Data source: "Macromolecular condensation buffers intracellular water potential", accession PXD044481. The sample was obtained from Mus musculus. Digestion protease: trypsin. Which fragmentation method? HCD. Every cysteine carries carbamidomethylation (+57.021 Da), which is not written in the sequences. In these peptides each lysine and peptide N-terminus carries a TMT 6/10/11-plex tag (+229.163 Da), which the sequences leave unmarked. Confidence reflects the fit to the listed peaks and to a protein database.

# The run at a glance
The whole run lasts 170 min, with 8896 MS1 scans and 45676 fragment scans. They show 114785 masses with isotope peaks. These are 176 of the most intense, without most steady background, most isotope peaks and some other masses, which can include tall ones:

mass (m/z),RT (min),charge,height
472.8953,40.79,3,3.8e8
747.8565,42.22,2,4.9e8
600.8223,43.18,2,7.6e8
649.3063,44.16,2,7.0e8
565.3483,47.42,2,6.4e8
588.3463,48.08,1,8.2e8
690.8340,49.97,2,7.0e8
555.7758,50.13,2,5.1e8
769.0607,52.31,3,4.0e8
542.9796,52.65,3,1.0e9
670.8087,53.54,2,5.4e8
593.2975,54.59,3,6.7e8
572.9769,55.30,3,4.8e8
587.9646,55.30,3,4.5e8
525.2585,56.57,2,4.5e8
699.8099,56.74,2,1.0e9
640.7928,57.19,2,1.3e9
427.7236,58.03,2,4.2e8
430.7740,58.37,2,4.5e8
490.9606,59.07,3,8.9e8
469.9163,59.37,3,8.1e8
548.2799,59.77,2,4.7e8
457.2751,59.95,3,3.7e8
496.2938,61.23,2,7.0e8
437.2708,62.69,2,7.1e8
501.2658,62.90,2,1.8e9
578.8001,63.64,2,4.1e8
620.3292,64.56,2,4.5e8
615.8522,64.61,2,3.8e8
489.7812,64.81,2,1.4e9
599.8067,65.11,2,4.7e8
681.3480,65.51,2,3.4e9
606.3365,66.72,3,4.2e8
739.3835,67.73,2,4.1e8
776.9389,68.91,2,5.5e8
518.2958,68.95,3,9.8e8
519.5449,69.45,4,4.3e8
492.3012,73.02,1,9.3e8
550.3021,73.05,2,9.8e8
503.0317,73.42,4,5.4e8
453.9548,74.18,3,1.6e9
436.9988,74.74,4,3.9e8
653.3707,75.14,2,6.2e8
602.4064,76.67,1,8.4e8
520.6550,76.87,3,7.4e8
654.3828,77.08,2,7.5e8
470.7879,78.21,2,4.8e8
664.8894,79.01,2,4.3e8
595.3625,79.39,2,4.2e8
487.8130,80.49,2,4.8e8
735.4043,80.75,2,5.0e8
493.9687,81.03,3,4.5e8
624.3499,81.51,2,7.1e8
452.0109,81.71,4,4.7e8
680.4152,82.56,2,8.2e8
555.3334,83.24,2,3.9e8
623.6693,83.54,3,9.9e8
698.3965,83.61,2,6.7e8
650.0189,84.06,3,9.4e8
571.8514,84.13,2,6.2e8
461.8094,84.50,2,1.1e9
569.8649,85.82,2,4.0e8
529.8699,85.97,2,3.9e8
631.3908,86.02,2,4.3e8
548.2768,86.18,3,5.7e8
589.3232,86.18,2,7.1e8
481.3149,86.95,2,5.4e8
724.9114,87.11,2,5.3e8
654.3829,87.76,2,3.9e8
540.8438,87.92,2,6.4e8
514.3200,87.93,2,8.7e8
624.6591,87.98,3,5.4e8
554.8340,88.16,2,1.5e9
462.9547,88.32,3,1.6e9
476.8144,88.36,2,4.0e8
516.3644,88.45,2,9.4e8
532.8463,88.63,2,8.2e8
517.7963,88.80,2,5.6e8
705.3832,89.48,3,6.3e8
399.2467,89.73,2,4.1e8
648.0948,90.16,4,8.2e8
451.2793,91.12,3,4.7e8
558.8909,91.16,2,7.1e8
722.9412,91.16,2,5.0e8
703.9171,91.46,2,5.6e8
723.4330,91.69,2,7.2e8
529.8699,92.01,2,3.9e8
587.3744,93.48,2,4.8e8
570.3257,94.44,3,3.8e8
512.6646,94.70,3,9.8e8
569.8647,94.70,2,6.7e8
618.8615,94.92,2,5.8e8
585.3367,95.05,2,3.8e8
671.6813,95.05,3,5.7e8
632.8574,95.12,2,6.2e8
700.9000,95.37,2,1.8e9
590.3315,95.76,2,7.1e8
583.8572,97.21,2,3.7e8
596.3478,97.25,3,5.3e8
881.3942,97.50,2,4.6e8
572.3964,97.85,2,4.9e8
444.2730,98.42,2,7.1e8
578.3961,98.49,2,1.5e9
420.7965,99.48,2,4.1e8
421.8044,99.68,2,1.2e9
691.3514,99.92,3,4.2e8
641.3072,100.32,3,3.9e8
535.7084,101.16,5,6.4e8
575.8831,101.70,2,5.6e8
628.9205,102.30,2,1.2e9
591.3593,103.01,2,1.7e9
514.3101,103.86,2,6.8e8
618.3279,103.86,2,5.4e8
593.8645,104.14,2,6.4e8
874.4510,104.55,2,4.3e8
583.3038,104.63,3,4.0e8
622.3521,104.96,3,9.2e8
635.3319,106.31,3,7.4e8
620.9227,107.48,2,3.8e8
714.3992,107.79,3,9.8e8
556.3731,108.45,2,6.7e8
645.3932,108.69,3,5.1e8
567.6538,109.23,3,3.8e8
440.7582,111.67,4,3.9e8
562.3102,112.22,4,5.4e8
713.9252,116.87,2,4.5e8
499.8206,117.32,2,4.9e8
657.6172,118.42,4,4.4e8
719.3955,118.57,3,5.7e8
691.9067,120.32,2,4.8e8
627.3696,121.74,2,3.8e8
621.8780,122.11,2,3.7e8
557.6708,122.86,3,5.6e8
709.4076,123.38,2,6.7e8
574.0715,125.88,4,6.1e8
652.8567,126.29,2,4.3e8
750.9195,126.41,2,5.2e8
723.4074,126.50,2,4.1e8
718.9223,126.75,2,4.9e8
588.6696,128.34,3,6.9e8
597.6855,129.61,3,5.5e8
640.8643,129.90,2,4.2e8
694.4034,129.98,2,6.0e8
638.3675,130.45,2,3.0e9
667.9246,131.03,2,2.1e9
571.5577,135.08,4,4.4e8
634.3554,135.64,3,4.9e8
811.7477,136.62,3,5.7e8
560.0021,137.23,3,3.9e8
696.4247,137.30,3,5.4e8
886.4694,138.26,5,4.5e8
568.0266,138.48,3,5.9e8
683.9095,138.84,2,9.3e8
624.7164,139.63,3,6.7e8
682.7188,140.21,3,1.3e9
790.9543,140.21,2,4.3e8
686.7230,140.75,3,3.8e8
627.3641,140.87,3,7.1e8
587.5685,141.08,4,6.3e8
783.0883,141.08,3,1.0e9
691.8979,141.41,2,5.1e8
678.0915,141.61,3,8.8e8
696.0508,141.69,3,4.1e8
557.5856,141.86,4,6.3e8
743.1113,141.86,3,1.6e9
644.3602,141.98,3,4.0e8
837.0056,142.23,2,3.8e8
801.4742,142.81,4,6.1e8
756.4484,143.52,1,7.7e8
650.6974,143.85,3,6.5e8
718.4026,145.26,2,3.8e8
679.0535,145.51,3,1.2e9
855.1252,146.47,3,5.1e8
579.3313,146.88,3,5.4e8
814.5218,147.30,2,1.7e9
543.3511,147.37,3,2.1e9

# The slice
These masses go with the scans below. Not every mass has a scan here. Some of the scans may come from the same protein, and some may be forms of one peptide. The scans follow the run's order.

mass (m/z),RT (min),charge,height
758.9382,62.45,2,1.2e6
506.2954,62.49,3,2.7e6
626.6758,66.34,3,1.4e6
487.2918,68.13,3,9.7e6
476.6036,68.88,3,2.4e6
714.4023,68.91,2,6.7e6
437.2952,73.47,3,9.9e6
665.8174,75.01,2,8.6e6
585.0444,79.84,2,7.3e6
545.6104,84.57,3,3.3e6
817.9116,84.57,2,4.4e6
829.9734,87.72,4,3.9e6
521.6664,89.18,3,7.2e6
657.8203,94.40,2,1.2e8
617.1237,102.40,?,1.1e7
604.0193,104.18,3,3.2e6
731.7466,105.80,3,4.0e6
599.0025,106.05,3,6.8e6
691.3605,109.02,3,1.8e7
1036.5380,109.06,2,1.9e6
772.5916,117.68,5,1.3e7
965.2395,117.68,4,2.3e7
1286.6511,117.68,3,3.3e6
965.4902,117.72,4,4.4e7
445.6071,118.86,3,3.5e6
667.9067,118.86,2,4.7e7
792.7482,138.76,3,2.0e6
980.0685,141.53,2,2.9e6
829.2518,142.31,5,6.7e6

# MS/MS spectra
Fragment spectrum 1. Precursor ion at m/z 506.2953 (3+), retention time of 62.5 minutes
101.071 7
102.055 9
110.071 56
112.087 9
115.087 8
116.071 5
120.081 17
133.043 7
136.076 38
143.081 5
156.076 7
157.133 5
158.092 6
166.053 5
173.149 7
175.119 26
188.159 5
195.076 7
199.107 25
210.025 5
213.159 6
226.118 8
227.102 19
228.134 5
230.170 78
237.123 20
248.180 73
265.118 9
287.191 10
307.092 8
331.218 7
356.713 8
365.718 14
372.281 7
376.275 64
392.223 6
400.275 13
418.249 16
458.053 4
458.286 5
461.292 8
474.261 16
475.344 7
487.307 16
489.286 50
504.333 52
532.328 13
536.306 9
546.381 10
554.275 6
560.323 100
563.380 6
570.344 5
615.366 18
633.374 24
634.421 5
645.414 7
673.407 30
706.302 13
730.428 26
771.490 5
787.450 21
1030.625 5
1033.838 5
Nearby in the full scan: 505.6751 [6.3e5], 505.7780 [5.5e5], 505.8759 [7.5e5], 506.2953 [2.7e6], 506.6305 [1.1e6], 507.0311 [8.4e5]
Fragment matches:
- 101.071: Q immonium
- 102.055: E immonium
- 115.087: int AA-CO
- 143.081: int AA
- 199.107: int PE-CO
- 227.102: int PE
- 228.134: int LN
- 230.170: intact tag
- 331.218: b1
- 356.713: y4-H2O(2+)
- 365.718: y4(2+)
- 376.275: y1
- 418.249: b2
- 461.292: a3
- 487.307: y2-NH3
- 489.286: b3
- 504.333: y2
- 532.328: a4
- 560.323: b4
- 615.366: y3-H2O
- 633.374: y3
- 645.414: a5
- 673.407: b5
- 730.428: y4
- 787.450: b6
First choice: TSAALNPEQK
Confidence: 0.99

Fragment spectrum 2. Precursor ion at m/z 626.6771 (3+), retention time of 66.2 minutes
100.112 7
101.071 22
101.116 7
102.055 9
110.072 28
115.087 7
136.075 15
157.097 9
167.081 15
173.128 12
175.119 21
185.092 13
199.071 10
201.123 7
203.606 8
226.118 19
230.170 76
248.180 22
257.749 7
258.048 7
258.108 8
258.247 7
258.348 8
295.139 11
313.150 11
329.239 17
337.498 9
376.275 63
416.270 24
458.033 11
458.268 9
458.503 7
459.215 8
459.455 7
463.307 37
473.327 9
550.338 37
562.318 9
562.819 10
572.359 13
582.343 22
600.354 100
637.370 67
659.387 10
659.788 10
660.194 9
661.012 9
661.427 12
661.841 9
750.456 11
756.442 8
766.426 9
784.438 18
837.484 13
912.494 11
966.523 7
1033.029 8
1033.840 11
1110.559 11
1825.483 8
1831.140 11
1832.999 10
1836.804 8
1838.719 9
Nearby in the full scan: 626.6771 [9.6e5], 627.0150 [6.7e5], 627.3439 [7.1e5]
Fragment matches:
- 101.071: Q immonium
- 102.055: E immonium
- 157.097: int SP-CO
- 167.081: int SP-H2O
- 173.128: int SL-CO
- 185.092: int SP
- 201.123: int SL
- 230.170: intact tag
- 258.108: int QE
- 295.139: int PSQ-H2O
- 313.150: int PSQ
- 329.239: b1
- 376.275: y1
- 416.270: b2
- 463.307: y2
- 550.338: y3
- 572.359: a4
- 582.343: b4-H2O
- 600.354: b4
- 637.370: y4
- 750.456: y5
- 756.442: a6
- 766.426: b6-H2O
- 784.438: b6
- 837.484: y6
- 912.494: b7
- 966.523: y7
- 1110.559: b9-H2O
First choice: VSPSPSQESLSSSK
Confidence: 0.99

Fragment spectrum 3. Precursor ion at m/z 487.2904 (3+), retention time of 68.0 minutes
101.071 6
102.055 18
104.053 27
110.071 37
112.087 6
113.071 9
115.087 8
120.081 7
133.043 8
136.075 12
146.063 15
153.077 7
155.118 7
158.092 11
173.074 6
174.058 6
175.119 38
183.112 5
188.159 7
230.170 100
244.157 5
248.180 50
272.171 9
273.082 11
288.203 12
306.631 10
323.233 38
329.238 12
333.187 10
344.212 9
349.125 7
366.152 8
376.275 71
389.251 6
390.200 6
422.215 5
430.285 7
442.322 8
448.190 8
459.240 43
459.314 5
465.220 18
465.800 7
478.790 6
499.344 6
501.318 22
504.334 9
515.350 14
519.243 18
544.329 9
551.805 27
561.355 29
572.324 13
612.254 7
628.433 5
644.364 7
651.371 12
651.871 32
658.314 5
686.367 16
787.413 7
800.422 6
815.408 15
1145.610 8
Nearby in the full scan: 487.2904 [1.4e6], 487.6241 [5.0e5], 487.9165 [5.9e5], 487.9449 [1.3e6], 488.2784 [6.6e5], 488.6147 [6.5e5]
Fragment matches:
- 102.055: E immonium
- 112.087: R-NH3 immonium
- 230.170: intact tag
- 323.233: y3(2+)
- 344.212: b1
- 376.275: y1
- 459.240: b2
- 501.318: y6(2+)
- 515.350: y2-NH3
- 544.329: a3
- 572.324: b3
- 628.433: y3-NH3
- 686.367: b4
- 787.413: a5
- 815.408: b5
First choice: NDLNELRK
Confidence: 0.98

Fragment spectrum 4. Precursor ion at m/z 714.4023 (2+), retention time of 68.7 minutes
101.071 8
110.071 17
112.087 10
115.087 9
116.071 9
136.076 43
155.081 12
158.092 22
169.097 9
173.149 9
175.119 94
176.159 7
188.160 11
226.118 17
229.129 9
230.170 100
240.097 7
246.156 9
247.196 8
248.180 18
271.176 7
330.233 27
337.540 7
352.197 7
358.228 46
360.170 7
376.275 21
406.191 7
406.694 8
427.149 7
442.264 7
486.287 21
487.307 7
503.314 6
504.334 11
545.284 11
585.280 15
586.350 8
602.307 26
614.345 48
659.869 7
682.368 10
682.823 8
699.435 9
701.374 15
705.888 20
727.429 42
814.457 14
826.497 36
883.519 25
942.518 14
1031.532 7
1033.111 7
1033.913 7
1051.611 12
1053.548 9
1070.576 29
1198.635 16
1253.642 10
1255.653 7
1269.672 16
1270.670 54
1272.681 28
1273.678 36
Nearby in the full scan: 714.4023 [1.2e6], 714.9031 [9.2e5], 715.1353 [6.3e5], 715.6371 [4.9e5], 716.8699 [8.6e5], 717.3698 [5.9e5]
Fragment matches:
- 101.071: Q immonium
- 112.087: R-NH3 immonium
- 155.081: int GP
- 158.092: y1-NH3
- 169.097: int PA
- 175.119: y1
- 226.118: int GPA
- 229.129: y2-NH3
- 230.170: intact tag
- 246.156: y2
- 330.233: a1
- 358.228: b1
- 360.170: y3-NH3
- 486.287: b2
- 545.284: y5
- 585.280: y6-NH3
- 586.350: a3
- 602.307: y6
- 614.345: b3
- 699.435: a4
- 701.374: y7
- 705.888: precursor-NH3(2+)
- 727.429: b4
- 814.457: y8
- 826.497: b5
- 883.519: b6
- 942.518: y9
- 1051.611: b8
- 1053.548: y10-NH3
- 1070.576: y10
First choice: QQQLVGPAMAR
Confidence: 0.99

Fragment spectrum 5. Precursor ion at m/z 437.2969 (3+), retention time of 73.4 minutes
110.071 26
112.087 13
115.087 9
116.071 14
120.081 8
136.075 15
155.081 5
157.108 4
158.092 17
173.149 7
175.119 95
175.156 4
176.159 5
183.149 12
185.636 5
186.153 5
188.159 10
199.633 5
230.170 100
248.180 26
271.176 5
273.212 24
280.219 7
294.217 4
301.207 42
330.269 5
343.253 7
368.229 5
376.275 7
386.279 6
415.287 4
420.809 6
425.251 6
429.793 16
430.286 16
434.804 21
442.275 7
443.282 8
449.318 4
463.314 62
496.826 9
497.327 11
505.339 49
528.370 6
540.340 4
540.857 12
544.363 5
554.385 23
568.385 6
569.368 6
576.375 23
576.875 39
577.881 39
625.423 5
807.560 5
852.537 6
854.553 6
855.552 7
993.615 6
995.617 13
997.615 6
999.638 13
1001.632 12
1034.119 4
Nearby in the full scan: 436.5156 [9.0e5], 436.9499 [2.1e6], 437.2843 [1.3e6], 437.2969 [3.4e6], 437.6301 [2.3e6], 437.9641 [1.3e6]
Fragment matches:
- 112.087: R-NH3 immonium
- 157.108: y1-H2O
- 158.092: y1-NH3
- 175.119: y1
- 230.170: intact tag
- 271.176: y2-NH3
- 273.212: a1
- 301.207: b1
- 368.229: y3-NH3
- 425.251: y4-NH3
- 434.804: b4(2+)
- 442.275: y4
- 463.314: b5(2+)
- 496.826: y7-NH3(2+)
- 497.327: y7-NH3(2+) isotope
- 505.339: y7(2+)
- 528.370: int LKG
- 568.385: b7(2+)
- 625.423: int PLKG
First choice: APLKGPLR
Confidence: 0.90

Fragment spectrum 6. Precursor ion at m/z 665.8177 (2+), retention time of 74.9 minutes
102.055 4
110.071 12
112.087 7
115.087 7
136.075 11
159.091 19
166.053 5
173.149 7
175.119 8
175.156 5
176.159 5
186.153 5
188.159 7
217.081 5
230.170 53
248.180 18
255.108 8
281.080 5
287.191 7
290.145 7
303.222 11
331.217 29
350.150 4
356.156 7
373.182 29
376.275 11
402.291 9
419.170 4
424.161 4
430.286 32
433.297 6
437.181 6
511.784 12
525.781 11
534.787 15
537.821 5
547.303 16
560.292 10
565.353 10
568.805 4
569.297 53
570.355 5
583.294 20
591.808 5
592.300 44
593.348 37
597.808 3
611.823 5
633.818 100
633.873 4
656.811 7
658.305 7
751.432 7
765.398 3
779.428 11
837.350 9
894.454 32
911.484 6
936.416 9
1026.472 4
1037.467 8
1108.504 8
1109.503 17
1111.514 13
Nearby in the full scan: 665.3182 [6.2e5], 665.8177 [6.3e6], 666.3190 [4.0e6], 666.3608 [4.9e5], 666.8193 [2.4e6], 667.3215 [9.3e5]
Fragment matches:
- 102.055: y1-CH4SO
- 112.087: R-NH3 immonium
- 136.075: Y immonium
- 159.091: W immonium
- 166.053: y1
- 217.081: y2-CH4SO
- 230.170: intact tag
- 281.080: y2
- 303.222: a1
- 331.217: b1
- 373.182: y3-CH4SO
- 402.291: a2
- 419.170: y3-H2O
- 430.286: b2
- 437.181: y3
- 525.781: b6(2+)
- 565.353: a3
- 583.294: b7(2+)
- 593.348: b3
- 633.818: precursor-CH4SO(2+)
- 656.811: precursor-H2O(2+)
- 751.432: a4
- 779.428: b4
- 837.350: y6-CH4SO
- 894.454: b5
- 936.416: y7-CH4SO
First choice: TVYWDRDM(ox)
Confidence: 0.99

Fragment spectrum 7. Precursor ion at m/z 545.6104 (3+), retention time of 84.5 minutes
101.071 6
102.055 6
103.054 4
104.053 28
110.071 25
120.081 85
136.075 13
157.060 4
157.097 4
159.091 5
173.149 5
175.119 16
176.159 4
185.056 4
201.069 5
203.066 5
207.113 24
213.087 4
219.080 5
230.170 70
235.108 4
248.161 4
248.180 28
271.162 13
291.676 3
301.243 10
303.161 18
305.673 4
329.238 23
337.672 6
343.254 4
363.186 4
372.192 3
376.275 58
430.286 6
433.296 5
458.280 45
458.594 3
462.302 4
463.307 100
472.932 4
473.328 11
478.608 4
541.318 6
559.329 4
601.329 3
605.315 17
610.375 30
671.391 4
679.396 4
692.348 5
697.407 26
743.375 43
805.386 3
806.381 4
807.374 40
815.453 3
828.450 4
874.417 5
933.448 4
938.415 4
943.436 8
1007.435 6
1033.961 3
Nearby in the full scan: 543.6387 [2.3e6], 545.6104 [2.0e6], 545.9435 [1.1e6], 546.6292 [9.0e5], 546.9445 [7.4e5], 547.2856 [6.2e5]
Fragment matches:
- 102.055: E immonium
- 104.053: M immonium
- 120.081: F immonium
- 185.056: int SD-H2O
- 201.069: int MS-H2O
- 203.066: int SD
- 207.113: int SF-CO
- 219.080: int MS
- 230.170: intact tag
- 235.108: int SF
- 301.243: a1
- 329.238: b1
- 376.275: y1
- 430.286: a2
- 458.280: b2
- 463.307: y2
- 541.318: b3-CH4SO
- 605.315: b3
- 610.375: y3
- 679.396: y4-H2O
- 692.348: b4
- 697.407: y4
- 743.375: b5-CH4SO
- 807.374: b5
- 828.450: y5
- 874.417: b6-CH4SO
- 938.415: b6
- 1007.435: b7-H2O
First choice: VEM(ox)SDMSFSK
Confidence: 0.99

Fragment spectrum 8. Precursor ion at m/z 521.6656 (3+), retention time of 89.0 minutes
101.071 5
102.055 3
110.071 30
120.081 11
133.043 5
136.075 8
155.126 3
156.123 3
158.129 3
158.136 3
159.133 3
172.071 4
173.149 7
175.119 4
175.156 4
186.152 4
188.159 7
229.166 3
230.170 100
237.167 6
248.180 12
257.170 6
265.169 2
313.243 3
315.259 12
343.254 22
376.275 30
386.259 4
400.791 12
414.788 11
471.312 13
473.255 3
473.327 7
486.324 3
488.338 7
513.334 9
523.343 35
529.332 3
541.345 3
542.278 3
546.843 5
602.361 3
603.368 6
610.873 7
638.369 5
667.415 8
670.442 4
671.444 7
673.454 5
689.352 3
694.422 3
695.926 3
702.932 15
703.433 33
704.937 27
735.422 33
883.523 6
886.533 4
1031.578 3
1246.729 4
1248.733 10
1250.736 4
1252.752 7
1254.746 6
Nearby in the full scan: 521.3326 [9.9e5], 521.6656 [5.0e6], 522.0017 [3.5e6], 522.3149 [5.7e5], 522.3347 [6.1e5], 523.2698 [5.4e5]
Fragment matches:
- 101.071: Q immonium
- 120.081: F immonium
- 230.170: intact tag
- 315.259: a1
- 343.254: b1
- 376.275: y1
- 414.788: b3(2+)
- 471.312: b2
- 523.343: y2
- 546.843: y5(2+)
- 602.361: y6-NH3(2+)
- 610.873: y6(2+)
- 638.369: y3
- 735.422: y4
First choice: LQKPDFK
Confidence: 0.99

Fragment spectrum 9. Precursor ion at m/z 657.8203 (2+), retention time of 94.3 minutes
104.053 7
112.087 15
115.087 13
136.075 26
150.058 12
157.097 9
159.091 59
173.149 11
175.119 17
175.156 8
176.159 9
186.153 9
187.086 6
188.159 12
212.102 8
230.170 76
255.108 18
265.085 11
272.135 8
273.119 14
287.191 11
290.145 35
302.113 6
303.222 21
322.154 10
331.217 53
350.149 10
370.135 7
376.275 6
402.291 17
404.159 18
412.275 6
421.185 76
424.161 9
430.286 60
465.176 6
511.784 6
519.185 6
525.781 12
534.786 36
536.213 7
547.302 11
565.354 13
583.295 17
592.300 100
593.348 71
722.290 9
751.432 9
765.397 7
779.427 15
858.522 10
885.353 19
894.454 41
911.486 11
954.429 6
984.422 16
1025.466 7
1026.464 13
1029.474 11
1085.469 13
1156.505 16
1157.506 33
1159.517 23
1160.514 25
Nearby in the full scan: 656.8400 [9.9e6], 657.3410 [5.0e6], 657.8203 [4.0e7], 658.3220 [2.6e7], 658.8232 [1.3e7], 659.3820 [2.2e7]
Against scan 6, the neutral mass is about 15.99 Da lighter. Recurring here: that scan's b1, b2, b3, b4, b5, b6(2+) and b7(2+). Moved by the same mass: that scan's y1 to 150.058, y2 to 265.085, y3 to 421.185.
Fragment matches:
- 104.053: M immonium
- 112.087: R-NH3 immonium
- 136.075: Y immonium
- 150.058: y1
- 159.091: W immonium
- 230.170: intact tag
- 265.085: y2
- 272.135: int DR
- 302.113: int WD
- 303.222: a1
- 322.154: int YW-CO
- 331.217: b1
- 350.149: int YW
- 402.291: a2
- 404.159: y3-NH3
- 412.275: b2-H2O
- 421.185: y3
- 430.286: b2
- 465.176: int YWD
- 519.185: y4-NH3
- 525.781: b6(2+)
- 536.213: y4
- 565.354: a3
- 583.295: b7(2+)
- 593.348: b3
- 722.290: y5
- 751.432: a4
- 779.427: b4
- 885.353: y6
- 894.454: b5
- 984.422: y7
First choice: TVYWDRDM
Confidence: 0.99

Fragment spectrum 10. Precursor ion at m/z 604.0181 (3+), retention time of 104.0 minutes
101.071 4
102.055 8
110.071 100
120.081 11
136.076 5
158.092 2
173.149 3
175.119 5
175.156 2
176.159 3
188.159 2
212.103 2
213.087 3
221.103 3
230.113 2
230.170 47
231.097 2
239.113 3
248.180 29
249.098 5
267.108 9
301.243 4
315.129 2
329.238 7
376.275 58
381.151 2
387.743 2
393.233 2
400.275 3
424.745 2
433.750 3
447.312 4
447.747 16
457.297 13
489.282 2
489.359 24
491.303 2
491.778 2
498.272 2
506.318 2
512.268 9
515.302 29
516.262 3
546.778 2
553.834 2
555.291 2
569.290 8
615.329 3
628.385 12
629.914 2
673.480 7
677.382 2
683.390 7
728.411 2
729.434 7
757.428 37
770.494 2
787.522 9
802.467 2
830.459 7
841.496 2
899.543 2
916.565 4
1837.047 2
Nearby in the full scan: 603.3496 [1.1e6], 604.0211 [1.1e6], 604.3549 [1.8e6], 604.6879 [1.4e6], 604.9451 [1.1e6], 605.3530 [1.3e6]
Fragment matches:
- 102.055: E immonium
- 110.071: H immonium
- 230.170: intact tag
- 239.113: int EH-CO
- 249.098: int EH-H2O
- 267.108: int EH
- 301.243: a1
- 315.129: int ENA
- 329.238: b1
- 376.275: y1
- 381.151: int HEN
- 400.275: b2
- 447.747: b6(2+)
- 489.359: y2
- 512.268: b7(2+)
- 515.302: b3
- 569.290: b8(2+)
- 628.385: b4
- 673.480: y4
- 729.434: a5
- 757.428: b5
- 770.494: y5-NH3
- 787.522: y5
- 899.543: y6-NH3
- 916.565: y6
First choice: VADLEHENALLK
Confidence: 0.99

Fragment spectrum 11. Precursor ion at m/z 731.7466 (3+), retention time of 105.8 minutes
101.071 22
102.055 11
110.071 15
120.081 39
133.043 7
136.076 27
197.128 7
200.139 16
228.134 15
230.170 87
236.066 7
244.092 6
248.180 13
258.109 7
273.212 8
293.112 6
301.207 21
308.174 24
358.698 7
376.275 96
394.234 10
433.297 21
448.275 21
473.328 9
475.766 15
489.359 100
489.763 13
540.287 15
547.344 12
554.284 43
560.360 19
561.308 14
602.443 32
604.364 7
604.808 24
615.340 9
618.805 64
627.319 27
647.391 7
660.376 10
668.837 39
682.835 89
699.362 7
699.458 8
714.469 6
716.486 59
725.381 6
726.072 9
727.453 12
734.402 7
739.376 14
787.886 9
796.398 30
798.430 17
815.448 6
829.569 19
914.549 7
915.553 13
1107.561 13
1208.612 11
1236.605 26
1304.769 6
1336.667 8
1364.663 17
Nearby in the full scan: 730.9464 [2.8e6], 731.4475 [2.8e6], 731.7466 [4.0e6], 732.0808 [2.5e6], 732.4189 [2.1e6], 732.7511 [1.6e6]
Fragment matches:
- 101.071: Q immonium
- 102.055: E immonium
- 136.076: Y immonium
- 200.139: int IN-CO
- 228.134: int IN
- 230.170: intact tag
- 258.109: int EQ
- 293.112: int YE
- 308.174: b3(2+)
- 358.698: b4(2+)
- 376.275: y1
- 489.359: y2
- 489.763: b6(2+)
- 554.284: b7(2+)
- 602.443: y3
- 615.340: b3
- 618.805: b8(2+)
- 682.835: b9(2+)
- 699.362: b4-NH3
- 699.458: y4-NH3
- 716.486: y4
- 726.072: precursor-NH3(3+)
- 739.376: b10(2+)
- 787.886: b11-NH3(2+)
- 796.398: b11(2+)
- 798.430: b5-NH3
- 815.448: b5
- 829.569: y5
- 1107.561: b7
- 1208.612: a8
- 1236.605: b8
- 1336.667: a9
- 1364.663: b9
First choice: NRDTVYEEQINILK
Confidence: 0.99

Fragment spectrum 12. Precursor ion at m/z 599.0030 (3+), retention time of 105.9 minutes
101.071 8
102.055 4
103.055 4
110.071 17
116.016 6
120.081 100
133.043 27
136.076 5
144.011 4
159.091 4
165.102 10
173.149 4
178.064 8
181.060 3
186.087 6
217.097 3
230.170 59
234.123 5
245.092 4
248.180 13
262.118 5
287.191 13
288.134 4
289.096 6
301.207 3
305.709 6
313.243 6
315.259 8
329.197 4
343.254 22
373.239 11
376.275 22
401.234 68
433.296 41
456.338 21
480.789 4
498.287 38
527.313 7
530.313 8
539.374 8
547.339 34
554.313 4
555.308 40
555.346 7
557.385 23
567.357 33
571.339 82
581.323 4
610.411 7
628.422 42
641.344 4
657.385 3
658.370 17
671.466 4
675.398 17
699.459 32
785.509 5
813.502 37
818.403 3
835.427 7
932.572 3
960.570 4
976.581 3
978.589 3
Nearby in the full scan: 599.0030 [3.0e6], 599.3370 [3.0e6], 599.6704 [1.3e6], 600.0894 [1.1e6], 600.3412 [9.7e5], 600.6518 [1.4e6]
Fragment matches:
- 101.071: Q immonium
- 120.081: F immonium
- 133.043: C(cam) immonium
- 186.087: int AN
- 230.170: intact tag
- 234.123: int NF-CO
- 262.118: int NF
- 289.096: int CQ
- 315.259: a1
- 343.254: b1
- 376.275: y1
- 433.296: y2
- 456.338: b2
- 530.313: y3-NH3
- 539.374: b3-H2O
- 547.339: y3
- 557.385: b3
- 610.411: b4-H2O
- 628.422: b4
- 657.385: y4-H2O
- 658.370: y4-NH3
- 671.466: a5
- 675.398: y4
- 699.459: b5
- 785.509: a6
- 813.502: b6
- 818.403: y5-NH3
- 835.427: y5
- 932.572: a7
- 960.570: b7
First choice: LITAANFCQNGK
Confidence: 0.99

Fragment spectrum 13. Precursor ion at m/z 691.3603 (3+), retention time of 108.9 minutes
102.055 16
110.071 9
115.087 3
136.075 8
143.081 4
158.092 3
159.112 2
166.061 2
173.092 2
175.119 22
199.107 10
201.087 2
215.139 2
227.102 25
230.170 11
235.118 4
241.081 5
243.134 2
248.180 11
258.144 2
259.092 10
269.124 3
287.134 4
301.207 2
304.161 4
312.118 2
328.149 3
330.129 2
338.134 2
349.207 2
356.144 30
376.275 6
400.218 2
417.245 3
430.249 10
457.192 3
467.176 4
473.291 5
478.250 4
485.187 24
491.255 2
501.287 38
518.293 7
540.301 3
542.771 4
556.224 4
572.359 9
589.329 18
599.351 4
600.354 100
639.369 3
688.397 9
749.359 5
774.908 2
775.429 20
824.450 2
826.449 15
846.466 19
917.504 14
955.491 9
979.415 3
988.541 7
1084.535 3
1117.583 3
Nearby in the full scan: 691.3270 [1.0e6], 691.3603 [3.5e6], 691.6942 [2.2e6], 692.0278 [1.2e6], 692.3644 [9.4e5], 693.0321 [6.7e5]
Fragment matches:
- 102.055: E immonium
- 115.087: int AA-CO
- 143.081: int AA
- 158.092: y1-NH3
- 173.092: int AT
- 175.119: y1
- 199.107: int PE-CO
- 201.087: int EA
- 215.139: int TL
- 227.102: int PE
- 230.170: intact tag
- 241.081: int EE-H2O
- 243.134: int LE
- 258.144: int ASV
- 259.092: int EE
- 287.134: y2-NH3
- 301.207: b1
- 304.161: y2
- 312.118: int EEA-H2O
- 330.129: int EEA
- 338.134: int PEE-H2O
- 356.144: int PEE
- 400.218: y3-NH3
- 417.245: y3
- 430.249: b2
- 473.291: a3
- 485.187: int PEEE
- 501.287: b3
- 518.293: y4
- 556.224: int PEEEA
- 572.359: a4
- 589.329: y5
- 600.354: b4
- 688.397: y6
- 775.429: y7
- 826.449: b6
- 846.466: y8
- 917.504: y9
- 955.491: b7
- 988.541: y10
- 1084.535: b8
- 1117.583: y11
First choice: AEAVPEEEAAASVATLER
Confidence: 0.99

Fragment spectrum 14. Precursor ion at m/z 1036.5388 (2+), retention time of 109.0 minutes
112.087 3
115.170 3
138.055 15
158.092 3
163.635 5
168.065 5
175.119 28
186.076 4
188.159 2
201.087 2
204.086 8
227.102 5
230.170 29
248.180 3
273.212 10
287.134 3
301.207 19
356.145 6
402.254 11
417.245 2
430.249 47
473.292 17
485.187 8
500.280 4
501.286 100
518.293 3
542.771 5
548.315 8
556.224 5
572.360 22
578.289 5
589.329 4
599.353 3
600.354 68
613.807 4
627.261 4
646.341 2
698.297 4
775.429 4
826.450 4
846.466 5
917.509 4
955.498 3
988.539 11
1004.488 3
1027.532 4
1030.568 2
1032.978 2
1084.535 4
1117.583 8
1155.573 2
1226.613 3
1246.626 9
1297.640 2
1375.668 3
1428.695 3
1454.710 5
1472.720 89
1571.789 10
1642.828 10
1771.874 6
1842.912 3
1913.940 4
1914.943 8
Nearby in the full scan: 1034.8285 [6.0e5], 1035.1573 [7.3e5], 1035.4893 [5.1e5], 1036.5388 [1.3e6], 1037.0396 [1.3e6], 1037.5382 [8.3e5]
Same neutral mass as scan 13, in a different charge state and at about the same time. Shared peaks include that scan's y3, y4, y5, y7, y8, y9, y10 and y11.
Fragment matches:
- 112.087: R-NH3 immonium
- 158.092: y1-NH3
- 175.119: y1
- 201.087: int EA
- 227.102: int PE
- 230.170: intact tag
- 273.212: a1
- 287.134: y2-NH3
- 301.207: b1
- 356.145: int PEE
- 402.254: a2
- 417.245: y3
- 430.249: b2
- 473.292: a3
- 485.187: int PEEE
- 500.280: y4-H2O
- 501.286: b3
- 518.293: y4
- 556.224: int PEEEA
- 572.360: a4
- 589.329: y5
- 600.354: b4
- 627.261: int PEEEAA
- 775.429: y7
- 826.450: b6
- 846.466: y8
- 917.509: y9
- 955.498: b7
- 988.539: y10
- 1027.532: precursor-H2O(2+)
- 1084.535: b8
- 1117.583: y11
- 1155.573: b9
- 1226.613: b10
- 1246.626: y12
- 1297.640: b11
- 1375.668: y13
- 1454.710: y14-H2O
- 1472.720: y14
- 1571.789: y15
- 1642.828: y16
- 1771.874: y17
First choice: AEAVPEEEAAASVATLER
Confidence: 0.99

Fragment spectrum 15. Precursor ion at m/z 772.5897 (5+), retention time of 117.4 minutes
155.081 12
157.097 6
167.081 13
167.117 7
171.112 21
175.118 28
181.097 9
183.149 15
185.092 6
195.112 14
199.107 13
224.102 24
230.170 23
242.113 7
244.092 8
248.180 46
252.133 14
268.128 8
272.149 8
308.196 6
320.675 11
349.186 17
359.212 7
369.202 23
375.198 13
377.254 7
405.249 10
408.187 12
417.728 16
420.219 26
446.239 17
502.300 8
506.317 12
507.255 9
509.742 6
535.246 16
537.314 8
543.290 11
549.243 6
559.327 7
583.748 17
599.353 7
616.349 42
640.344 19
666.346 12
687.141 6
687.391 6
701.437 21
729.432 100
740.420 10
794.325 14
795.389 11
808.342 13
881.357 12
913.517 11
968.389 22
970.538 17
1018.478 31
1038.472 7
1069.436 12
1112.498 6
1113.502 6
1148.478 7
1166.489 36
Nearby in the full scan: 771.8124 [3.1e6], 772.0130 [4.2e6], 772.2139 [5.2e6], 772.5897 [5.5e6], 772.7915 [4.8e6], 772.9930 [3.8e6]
Fragment matches:
- 175.118: y1
- 224.102: int PSG-H2O
- 230.170: intact tag
- 242.113: int PSG
- 252.133: int GPP
- 268.128: y5(2+)
- 308.196: int PPI
- 349.186: int GPPP
- 359.212: b1
- 405.249: int PPPI
- 420.219: y4
- 446.239: int PPPPG
- 502.300: int PPPPI
- 535.246: y5
- 543.290: int PPPPPG
- 559.327: b3
- 583.748: y12(2+)
- 599.353: int PPPPPI
- 616.349: b4
- 701.437: a5
- 729.432: b5
- 794.325: y8
- 881.357: y9
- 913.517: b7
- 968.389: y10
- 970.538: b8
- 1069.436: y11
- 1148.478: y12-H2O
- 1166.489: y12
First choice: ELSGLPSGPSVGSGPPPPPPGPPPPPIPTSSGSDDSASR picked at isotope +1
Confidence: 0.90

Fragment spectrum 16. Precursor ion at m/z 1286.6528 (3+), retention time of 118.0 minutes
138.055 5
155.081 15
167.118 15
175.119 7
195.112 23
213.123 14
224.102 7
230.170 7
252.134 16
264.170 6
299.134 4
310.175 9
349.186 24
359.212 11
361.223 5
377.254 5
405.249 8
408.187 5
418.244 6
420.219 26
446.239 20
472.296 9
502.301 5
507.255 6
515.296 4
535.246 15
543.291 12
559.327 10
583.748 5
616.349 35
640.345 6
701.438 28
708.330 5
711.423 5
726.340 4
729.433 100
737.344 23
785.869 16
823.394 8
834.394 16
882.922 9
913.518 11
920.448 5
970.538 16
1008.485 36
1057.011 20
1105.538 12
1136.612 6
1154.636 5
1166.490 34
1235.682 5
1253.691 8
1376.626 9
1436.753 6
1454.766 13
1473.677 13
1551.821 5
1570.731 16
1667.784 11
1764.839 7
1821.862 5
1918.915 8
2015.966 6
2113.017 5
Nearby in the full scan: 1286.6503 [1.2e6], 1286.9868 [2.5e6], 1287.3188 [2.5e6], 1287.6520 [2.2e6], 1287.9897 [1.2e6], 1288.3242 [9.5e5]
Fragment matches:
- 155.081: int GP
- 167.118: int PP-CO
- 175.119: y1
- 195.112: int PP
- 230.170: intact tag
- 252.134: int GPP
- 299.134: int GSGP
- 349.186: int GPPP
- 359.212: b1
- 405.249: int PPPI
- 420.219: y4
- 446.239: int PPPPG
- 472.296: b2
- 502.301: int PPPPI
- 535.246: y5
- 543.291: int PPPPPG
- 559.327: b3
- 583.748: y12(2+)
- 616.349: b4
- 701.438: a5
- 711.423: b5-H2O
- 729.433: b5
- 737.344: y15(2+)
- 785.869: y16(2+)
- 834.394: y17(2+)
- 882.922: y18(2+)
- 913.518: b7
- 970.538: b8
- 1008.485: y21(2+)
- 1057.011: y22(2+)
- 1105.538: y23(2+)
- 1136.612: b10-H2O
- 1166.490: y12
- 1235.682: b11-H2O
- 1253.691: b11
- 1376.626: y14
- 1436.753: b14-H2O
- 1454.766: b14
- 1473.677: y15
- 1551.821: b15
- 1570.731: y16
- 1667.784: y17
- 1764.839: y18
- 1821.862: y19
- 1918.915: y20
- 2015.966: y21
- 2113.017: y22
First choice: ELSGLPSGPSVGSGPPPPPPGPPPPPIPTSSGSDDSASR
Confidence: 0.99

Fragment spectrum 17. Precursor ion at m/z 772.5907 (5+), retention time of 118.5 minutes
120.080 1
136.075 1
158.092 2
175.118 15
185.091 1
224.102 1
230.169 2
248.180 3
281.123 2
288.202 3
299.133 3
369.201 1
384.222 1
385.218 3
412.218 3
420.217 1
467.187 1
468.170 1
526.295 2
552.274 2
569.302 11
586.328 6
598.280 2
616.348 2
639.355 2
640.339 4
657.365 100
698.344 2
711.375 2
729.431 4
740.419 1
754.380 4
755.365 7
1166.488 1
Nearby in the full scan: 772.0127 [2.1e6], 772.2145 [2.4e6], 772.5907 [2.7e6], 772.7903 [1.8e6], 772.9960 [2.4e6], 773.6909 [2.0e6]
Fragment matches:
- 158.092: y1-NH3
- 175.118: y1
- 230.169: intact tag
- 420.217: y4
- 616.348: b4
- 729.431: b5
- 1166.488: y12
First choice: ELSGLPSGPSVGSGPPPPPPGPPPPPIPTSSGSDDSASR picked at isotope +1
Confidence: 0.60

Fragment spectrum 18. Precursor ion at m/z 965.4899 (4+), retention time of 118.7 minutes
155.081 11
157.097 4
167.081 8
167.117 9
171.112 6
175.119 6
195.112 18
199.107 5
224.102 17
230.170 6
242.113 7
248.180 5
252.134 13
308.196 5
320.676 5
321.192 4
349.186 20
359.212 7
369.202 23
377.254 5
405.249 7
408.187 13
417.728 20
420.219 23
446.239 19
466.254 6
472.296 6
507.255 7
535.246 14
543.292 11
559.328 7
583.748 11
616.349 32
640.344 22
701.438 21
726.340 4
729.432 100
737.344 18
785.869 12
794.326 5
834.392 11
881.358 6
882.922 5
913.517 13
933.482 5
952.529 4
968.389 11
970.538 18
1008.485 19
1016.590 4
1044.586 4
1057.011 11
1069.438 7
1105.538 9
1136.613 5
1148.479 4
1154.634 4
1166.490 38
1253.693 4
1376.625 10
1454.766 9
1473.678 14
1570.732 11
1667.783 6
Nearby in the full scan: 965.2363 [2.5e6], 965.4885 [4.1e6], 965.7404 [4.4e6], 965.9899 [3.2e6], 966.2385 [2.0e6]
Fragment matches:
- 155.081: int GP
- 157.097: int VG
- 167.117: int PP-CO
- 171.112: int GL
- 175.119: y1
- 195.112: int PP
- 199.107: int PT
- 224.102: int PSG-H2O
- 230.170: intact tag
- 242.113: int PSG
- 252.134: int GPP
- 308.196: int PPI
- 349.186: int GPPP
- 359.212: b1
- 405.249: int PPPI
- 420.219: y4
- 446.239: int PPPPG
- 472.296: b2
- 535.246: y5
- 543.292: int PPPPPG
- 559.328: b3
- 583.748: y12(2+)
- 616.349: b4
- 701.438: a5
- 729.432: b5
- 737.344: y15(2+)
- 785.869: y16(2+)
- 794.326: y8
- 834.392: y17(2+)
- 881.358: y9
- 882.922: y18(2+)
- 913.517: b7
- 952.529: b8-H2O
- 968.389: y10
- 970.538: b8
- 1008.485: y21(2+)
- 1057.011: y22(2+)
- 1069.438: y11
- 1105.538: y23(2+)
- 1136.613: b10-H2O
- 1148.479: y12-H2O
- 1154.634: b10
- 1166.490: y12
- 1253.693: b11
- 1376.625: y14
- 1454.766: b14
- 1473.678: y15
- 1570.732: y16
- 1667.783: y17
First choice: ELSGLPSGPSVGSGPPPPPPGPPPPPIPTSSGSDDSASR picked at isotope +1
Confidence: 0.99

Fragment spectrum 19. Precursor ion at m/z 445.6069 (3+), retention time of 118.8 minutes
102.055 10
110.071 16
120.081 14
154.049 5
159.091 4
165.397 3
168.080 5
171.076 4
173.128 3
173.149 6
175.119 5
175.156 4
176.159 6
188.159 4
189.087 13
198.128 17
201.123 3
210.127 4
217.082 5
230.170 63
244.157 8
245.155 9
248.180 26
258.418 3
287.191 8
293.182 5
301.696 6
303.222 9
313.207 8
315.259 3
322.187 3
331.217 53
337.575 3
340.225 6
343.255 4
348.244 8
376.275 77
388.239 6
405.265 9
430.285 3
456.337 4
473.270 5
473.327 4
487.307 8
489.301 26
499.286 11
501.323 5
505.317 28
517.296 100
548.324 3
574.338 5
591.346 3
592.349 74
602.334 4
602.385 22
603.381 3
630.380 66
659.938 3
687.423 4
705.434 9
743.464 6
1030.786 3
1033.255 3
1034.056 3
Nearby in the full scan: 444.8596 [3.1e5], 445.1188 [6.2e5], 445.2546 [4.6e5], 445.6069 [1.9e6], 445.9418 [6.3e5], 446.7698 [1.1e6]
Fragment matches:
- 102.055: E immonium
- 159.091: W immonium
- 173.128: int LS-CO
- 189.087: int SE-CO
- 201.123: int LS
- 217.082: int SE
- 230.170: intact tag
- 244.157: y2-H2O(2+)
- 303.222: a1
- 331.217: b1
- 376.275: y1
- 487.307: y2-H2O
- 489.301: a2
- 499.286: b2-H2O
- 505.317: y2
- 517.296: b2
- 574.338: y3-H2O
- 592.349: y3
- 602.385: a3
- 630.380: b3
- 687.423: y4-H2O
- 705.434: y4
- 743.464: b4
First choice: TWLLSEK
Confidence: 0.99

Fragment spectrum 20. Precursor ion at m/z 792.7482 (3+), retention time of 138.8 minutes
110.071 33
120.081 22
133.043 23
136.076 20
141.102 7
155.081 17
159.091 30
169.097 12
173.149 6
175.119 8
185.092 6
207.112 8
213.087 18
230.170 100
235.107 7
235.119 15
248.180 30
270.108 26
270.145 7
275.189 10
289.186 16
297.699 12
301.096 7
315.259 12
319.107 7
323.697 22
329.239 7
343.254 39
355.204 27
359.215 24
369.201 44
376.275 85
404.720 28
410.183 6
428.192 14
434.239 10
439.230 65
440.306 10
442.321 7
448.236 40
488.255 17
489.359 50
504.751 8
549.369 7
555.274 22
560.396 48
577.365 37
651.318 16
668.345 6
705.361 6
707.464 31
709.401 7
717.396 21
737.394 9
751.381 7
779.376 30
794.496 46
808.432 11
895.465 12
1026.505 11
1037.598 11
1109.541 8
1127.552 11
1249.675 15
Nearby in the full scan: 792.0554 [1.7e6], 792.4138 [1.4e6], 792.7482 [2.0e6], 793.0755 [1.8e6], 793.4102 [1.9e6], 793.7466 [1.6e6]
Fragment matches:
- 110.071: H immonium
- 120.081: F immonium
- 133.043: C(cam) immonium
- 159.091: W immonium
- 185.092: int PD-CO
- 207.112: int SF-CO
- 213.087: int PD
- 230.170: intact tag
- 235.107: int SF
- 235.119: int PH
- 270.108: int PDG
- 289.186: b3(2+)
- 301.096: int CAS-H2O
- 315.259: a1
- 319.107: int CAS
- 343.254: b1
- 369.201: b4(2+)
- 376.275: y1
- 404.720: b5(2+)
- 439.230: b6-H2O(2+)
- 440.306: b2
- 448.236: b6(2+)
- 489.359: y2
- 504.751: b7-H2O(2+)
- 549.369: a3
- 555.274: b8-H2O(2+)
- 560.396: y3
- 577.365: b3
- 707.464: y4
- 709.401: a4
- 737.394: b4
- 794.496: y5
- 808.432: b5
- 895.465: b6
- 1026.505: b7
- 1037.598: y7
- 1109.541: b8-H2O
- 1127.552: b8
- 1249.675: y9
First choice: LPHCASMTPDGWSFALK
Confidence: 0.99

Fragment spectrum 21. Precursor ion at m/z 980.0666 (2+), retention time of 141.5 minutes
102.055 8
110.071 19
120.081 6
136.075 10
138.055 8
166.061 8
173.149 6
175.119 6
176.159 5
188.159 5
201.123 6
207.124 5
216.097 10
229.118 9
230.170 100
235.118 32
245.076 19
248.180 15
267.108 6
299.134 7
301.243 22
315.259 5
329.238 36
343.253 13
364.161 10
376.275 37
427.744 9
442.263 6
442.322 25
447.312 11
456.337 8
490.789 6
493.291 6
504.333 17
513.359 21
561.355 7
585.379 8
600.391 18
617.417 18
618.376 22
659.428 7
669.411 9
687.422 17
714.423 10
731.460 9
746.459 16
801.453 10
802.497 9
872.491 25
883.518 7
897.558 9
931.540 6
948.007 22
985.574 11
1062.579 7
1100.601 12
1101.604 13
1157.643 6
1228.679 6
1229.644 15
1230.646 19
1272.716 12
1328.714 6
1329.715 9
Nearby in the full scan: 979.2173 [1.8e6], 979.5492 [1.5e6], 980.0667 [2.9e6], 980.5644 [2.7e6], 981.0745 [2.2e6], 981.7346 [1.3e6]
Fragment matches:
- 102.055: E immonium
- 230.170: intact tag
- 301.243: a1
- 329.238: b1
- 376.275: y1
- 442.322: b2
- 447.312: y2
- 513.359: b3
- 561.355: y3
- 600.391: b4
- 618.376: y4
- 659.428: a5
- 669.411: b5-H2O
- 687.422: b5
- 731.460: y5
- 802.497: y6
- 897.558: b7
- 931.540: y7
- 1062.579: y8
- 1157.643: b9
- 1228.679: b10
- 1272.716: y10
First choice: VLASSPIMEAIGNAK
Confidence: 0.99

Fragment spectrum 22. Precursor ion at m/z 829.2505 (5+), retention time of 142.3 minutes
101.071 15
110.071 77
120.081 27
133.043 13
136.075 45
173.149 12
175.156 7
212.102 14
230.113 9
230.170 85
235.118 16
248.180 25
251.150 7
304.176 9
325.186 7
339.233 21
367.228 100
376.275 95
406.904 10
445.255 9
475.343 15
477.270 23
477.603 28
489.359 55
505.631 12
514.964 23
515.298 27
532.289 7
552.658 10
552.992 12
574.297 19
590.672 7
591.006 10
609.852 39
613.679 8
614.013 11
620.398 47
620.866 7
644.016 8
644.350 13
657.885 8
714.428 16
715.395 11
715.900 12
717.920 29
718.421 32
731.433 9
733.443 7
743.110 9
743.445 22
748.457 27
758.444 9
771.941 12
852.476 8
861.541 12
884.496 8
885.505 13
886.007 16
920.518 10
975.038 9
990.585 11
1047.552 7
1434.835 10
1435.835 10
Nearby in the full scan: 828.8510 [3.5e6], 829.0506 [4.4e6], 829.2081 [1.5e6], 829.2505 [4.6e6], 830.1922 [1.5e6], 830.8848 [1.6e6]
Fragment matches:
- 101.071: Q immonium
- 110.071: H immonium
- 120.081: F immonium
- 133.043: C(cam) immonium
- 136.075: Y immonium
- 212.102: int PN
- 230.113: int TQ
- 230.170: intact tag
- 235.118: int HP
- 251.150: int HI
- 325.186: int PNI
- 339.233: a1
- 367.228: b1
- 376.275: y1
- 406.904: b7(3+)
- 445.255: int PPHI
- 477.270: b9(3+)
- 477.603: b9(3+) isotope
- 489.359: y2
- 514.964: b10(3+)
- 515.298: b10(3+) isotope
- 552.658: b11(3+)
- 552.992: b11(3+) isotope
- 574.297: int PPHIE
- 590.672: b12(3+)
- 591.006: b12(3+) isotope
- 609.852: b7(2+)
- 620.398: y3
- 620.866: y8(2+)
- 644.016: b13(3+)
- 644.350: b13(3+) isotope
- 715.395: b9(2+)
- 715.900: b9(2+) isotope
- 717.920: y10(2+)
- 718.421: y10(2+) isotope
- 731.433: y4-NH3
- 748.457: y4
- 771.941: b10(2+)
- 852.476: int PPENGK
- 861.541: y5
- 885.505: b12(2+)
- 886.007: b12(2+) isotope
- 990.585: y6
- 1434.835: y10
- 1435.835: y10 isotope
First choice: HPPENGKPNILNCYVTQFHPPHIEIQMLK picked at isotope +3
Confidence: 0.50
Other candidates: HPPENGKPNILN(deam)CYVTQFHPPHIEIQMLK picked at isotope +2, probability 0.35; HPPENGKPNILNCYVTQ(deam)FHPPHIEIQMLK picked at isotope +2, probability 0.15

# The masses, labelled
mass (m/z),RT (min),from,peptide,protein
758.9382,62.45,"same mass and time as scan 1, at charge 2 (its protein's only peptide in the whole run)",TSAALNPEQK,Ascc2 (rests on one peptide)
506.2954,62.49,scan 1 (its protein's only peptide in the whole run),TSAALNPEQK,Ascc2 (rests on one peptide)
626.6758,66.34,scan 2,VSPSPSQESLSSSK,Wdr44
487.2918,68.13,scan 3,NDLNELRK,Myo5b
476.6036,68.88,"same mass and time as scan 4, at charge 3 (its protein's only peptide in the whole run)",QQQLVGPAMAR,Emilin1 (rests on one peptide)
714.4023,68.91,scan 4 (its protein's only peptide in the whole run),QQQLVGPAMAR,Emilin1 (rests on one peptide)
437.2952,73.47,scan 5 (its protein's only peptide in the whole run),APLKGPLR,Mak16 (rests on one peptide)
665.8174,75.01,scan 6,TVYWDRDM(ox),B2m
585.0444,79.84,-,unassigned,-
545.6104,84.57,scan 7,VEM(ox)SDMSFSK,B2m
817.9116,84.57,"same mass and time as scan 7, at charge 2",VEM(ox)SDMSFSK,B2m
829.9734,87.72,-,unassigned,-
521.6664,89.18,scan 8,LQKPDFK,Nemf
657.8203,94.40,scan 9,TVYWDRDM,B2m
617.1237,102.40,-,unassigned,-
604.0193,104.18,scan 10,VADLEHENALLK,Myo5b
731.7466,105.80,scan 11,NRDTVYEEQINILK,Myo5b
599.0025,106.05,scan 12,LITAANFCQNGK,Wdr44
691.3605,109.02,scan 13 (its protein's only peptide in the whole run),AEAVPEEEAAASVATLER,Ppp1r9b (rests on one peptide)
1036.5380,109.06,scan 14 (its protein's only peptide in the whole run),AEAVPEEEAAASVATLER,Ppp1r9b (rests on one peptide)
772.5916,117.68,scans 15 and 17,ELSGLPSGPSVGSGPPPPPPGPPPPPIPTSSGSDDSASR picked at isotope +1,a variant or close relative of Cap1
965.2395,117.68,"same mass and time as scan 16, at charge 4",ELSGLPSGPSVGSGPPPPPPGPPPPPIPTSSGSDDSASR,a variant or close relative of Cap1
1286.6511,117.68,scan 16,ELSGLPSGPSVGSGPPPPPPGPPPPPIPTSSGSDDSASR,a variant or close relative of Cap1
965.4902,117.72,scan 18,ELSGLPSGPSVGSGPPPPPPGPPPPPIPTSSGSDDSASR picked at isotope +1,a variant or close relative of Cap1
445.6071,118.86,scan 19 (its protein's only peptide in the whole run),TWLLSEK,Tmem167b (rests on one peptide)
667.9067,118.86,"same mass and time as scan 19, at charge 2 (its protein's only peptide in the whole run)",TWLLSEK,Tmem167b (rests on one peptide)
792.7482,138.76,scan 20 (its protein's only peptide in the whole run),LPHCASMTPDGWSFALK,Tjp1 (rests on one peptide)
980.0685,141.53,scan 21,VLASSPIMEAIGNAK,Myo5b
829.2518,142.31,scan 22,HPPENGKPNILNCYVTQFHPPHIEIQMLK picked at isotope +3 (uncertain),B2m

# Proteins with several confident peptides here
- Scans 2 and 12: 2 peptides of WD repeat-containing protein 44 (Wdr44, Q6NVE8). These scans cover residues 562-575 and 696-707 of its 915 residues.
- Scans 3, 10, 11 and 21: 4 peptides of Unconventional myosin-Vb (Myo5b, P21271). These scans cover residues 196-210, 568-581, 1018-1029 and 1210-1217 of its 1818 residues.
- Scans 6, 7, 9 and 22: 3 peptides of Beta-2-microglobulin (B2m, P01887). These scans cover residues 33-61, 69-78 and 112-119 of its 119 residues.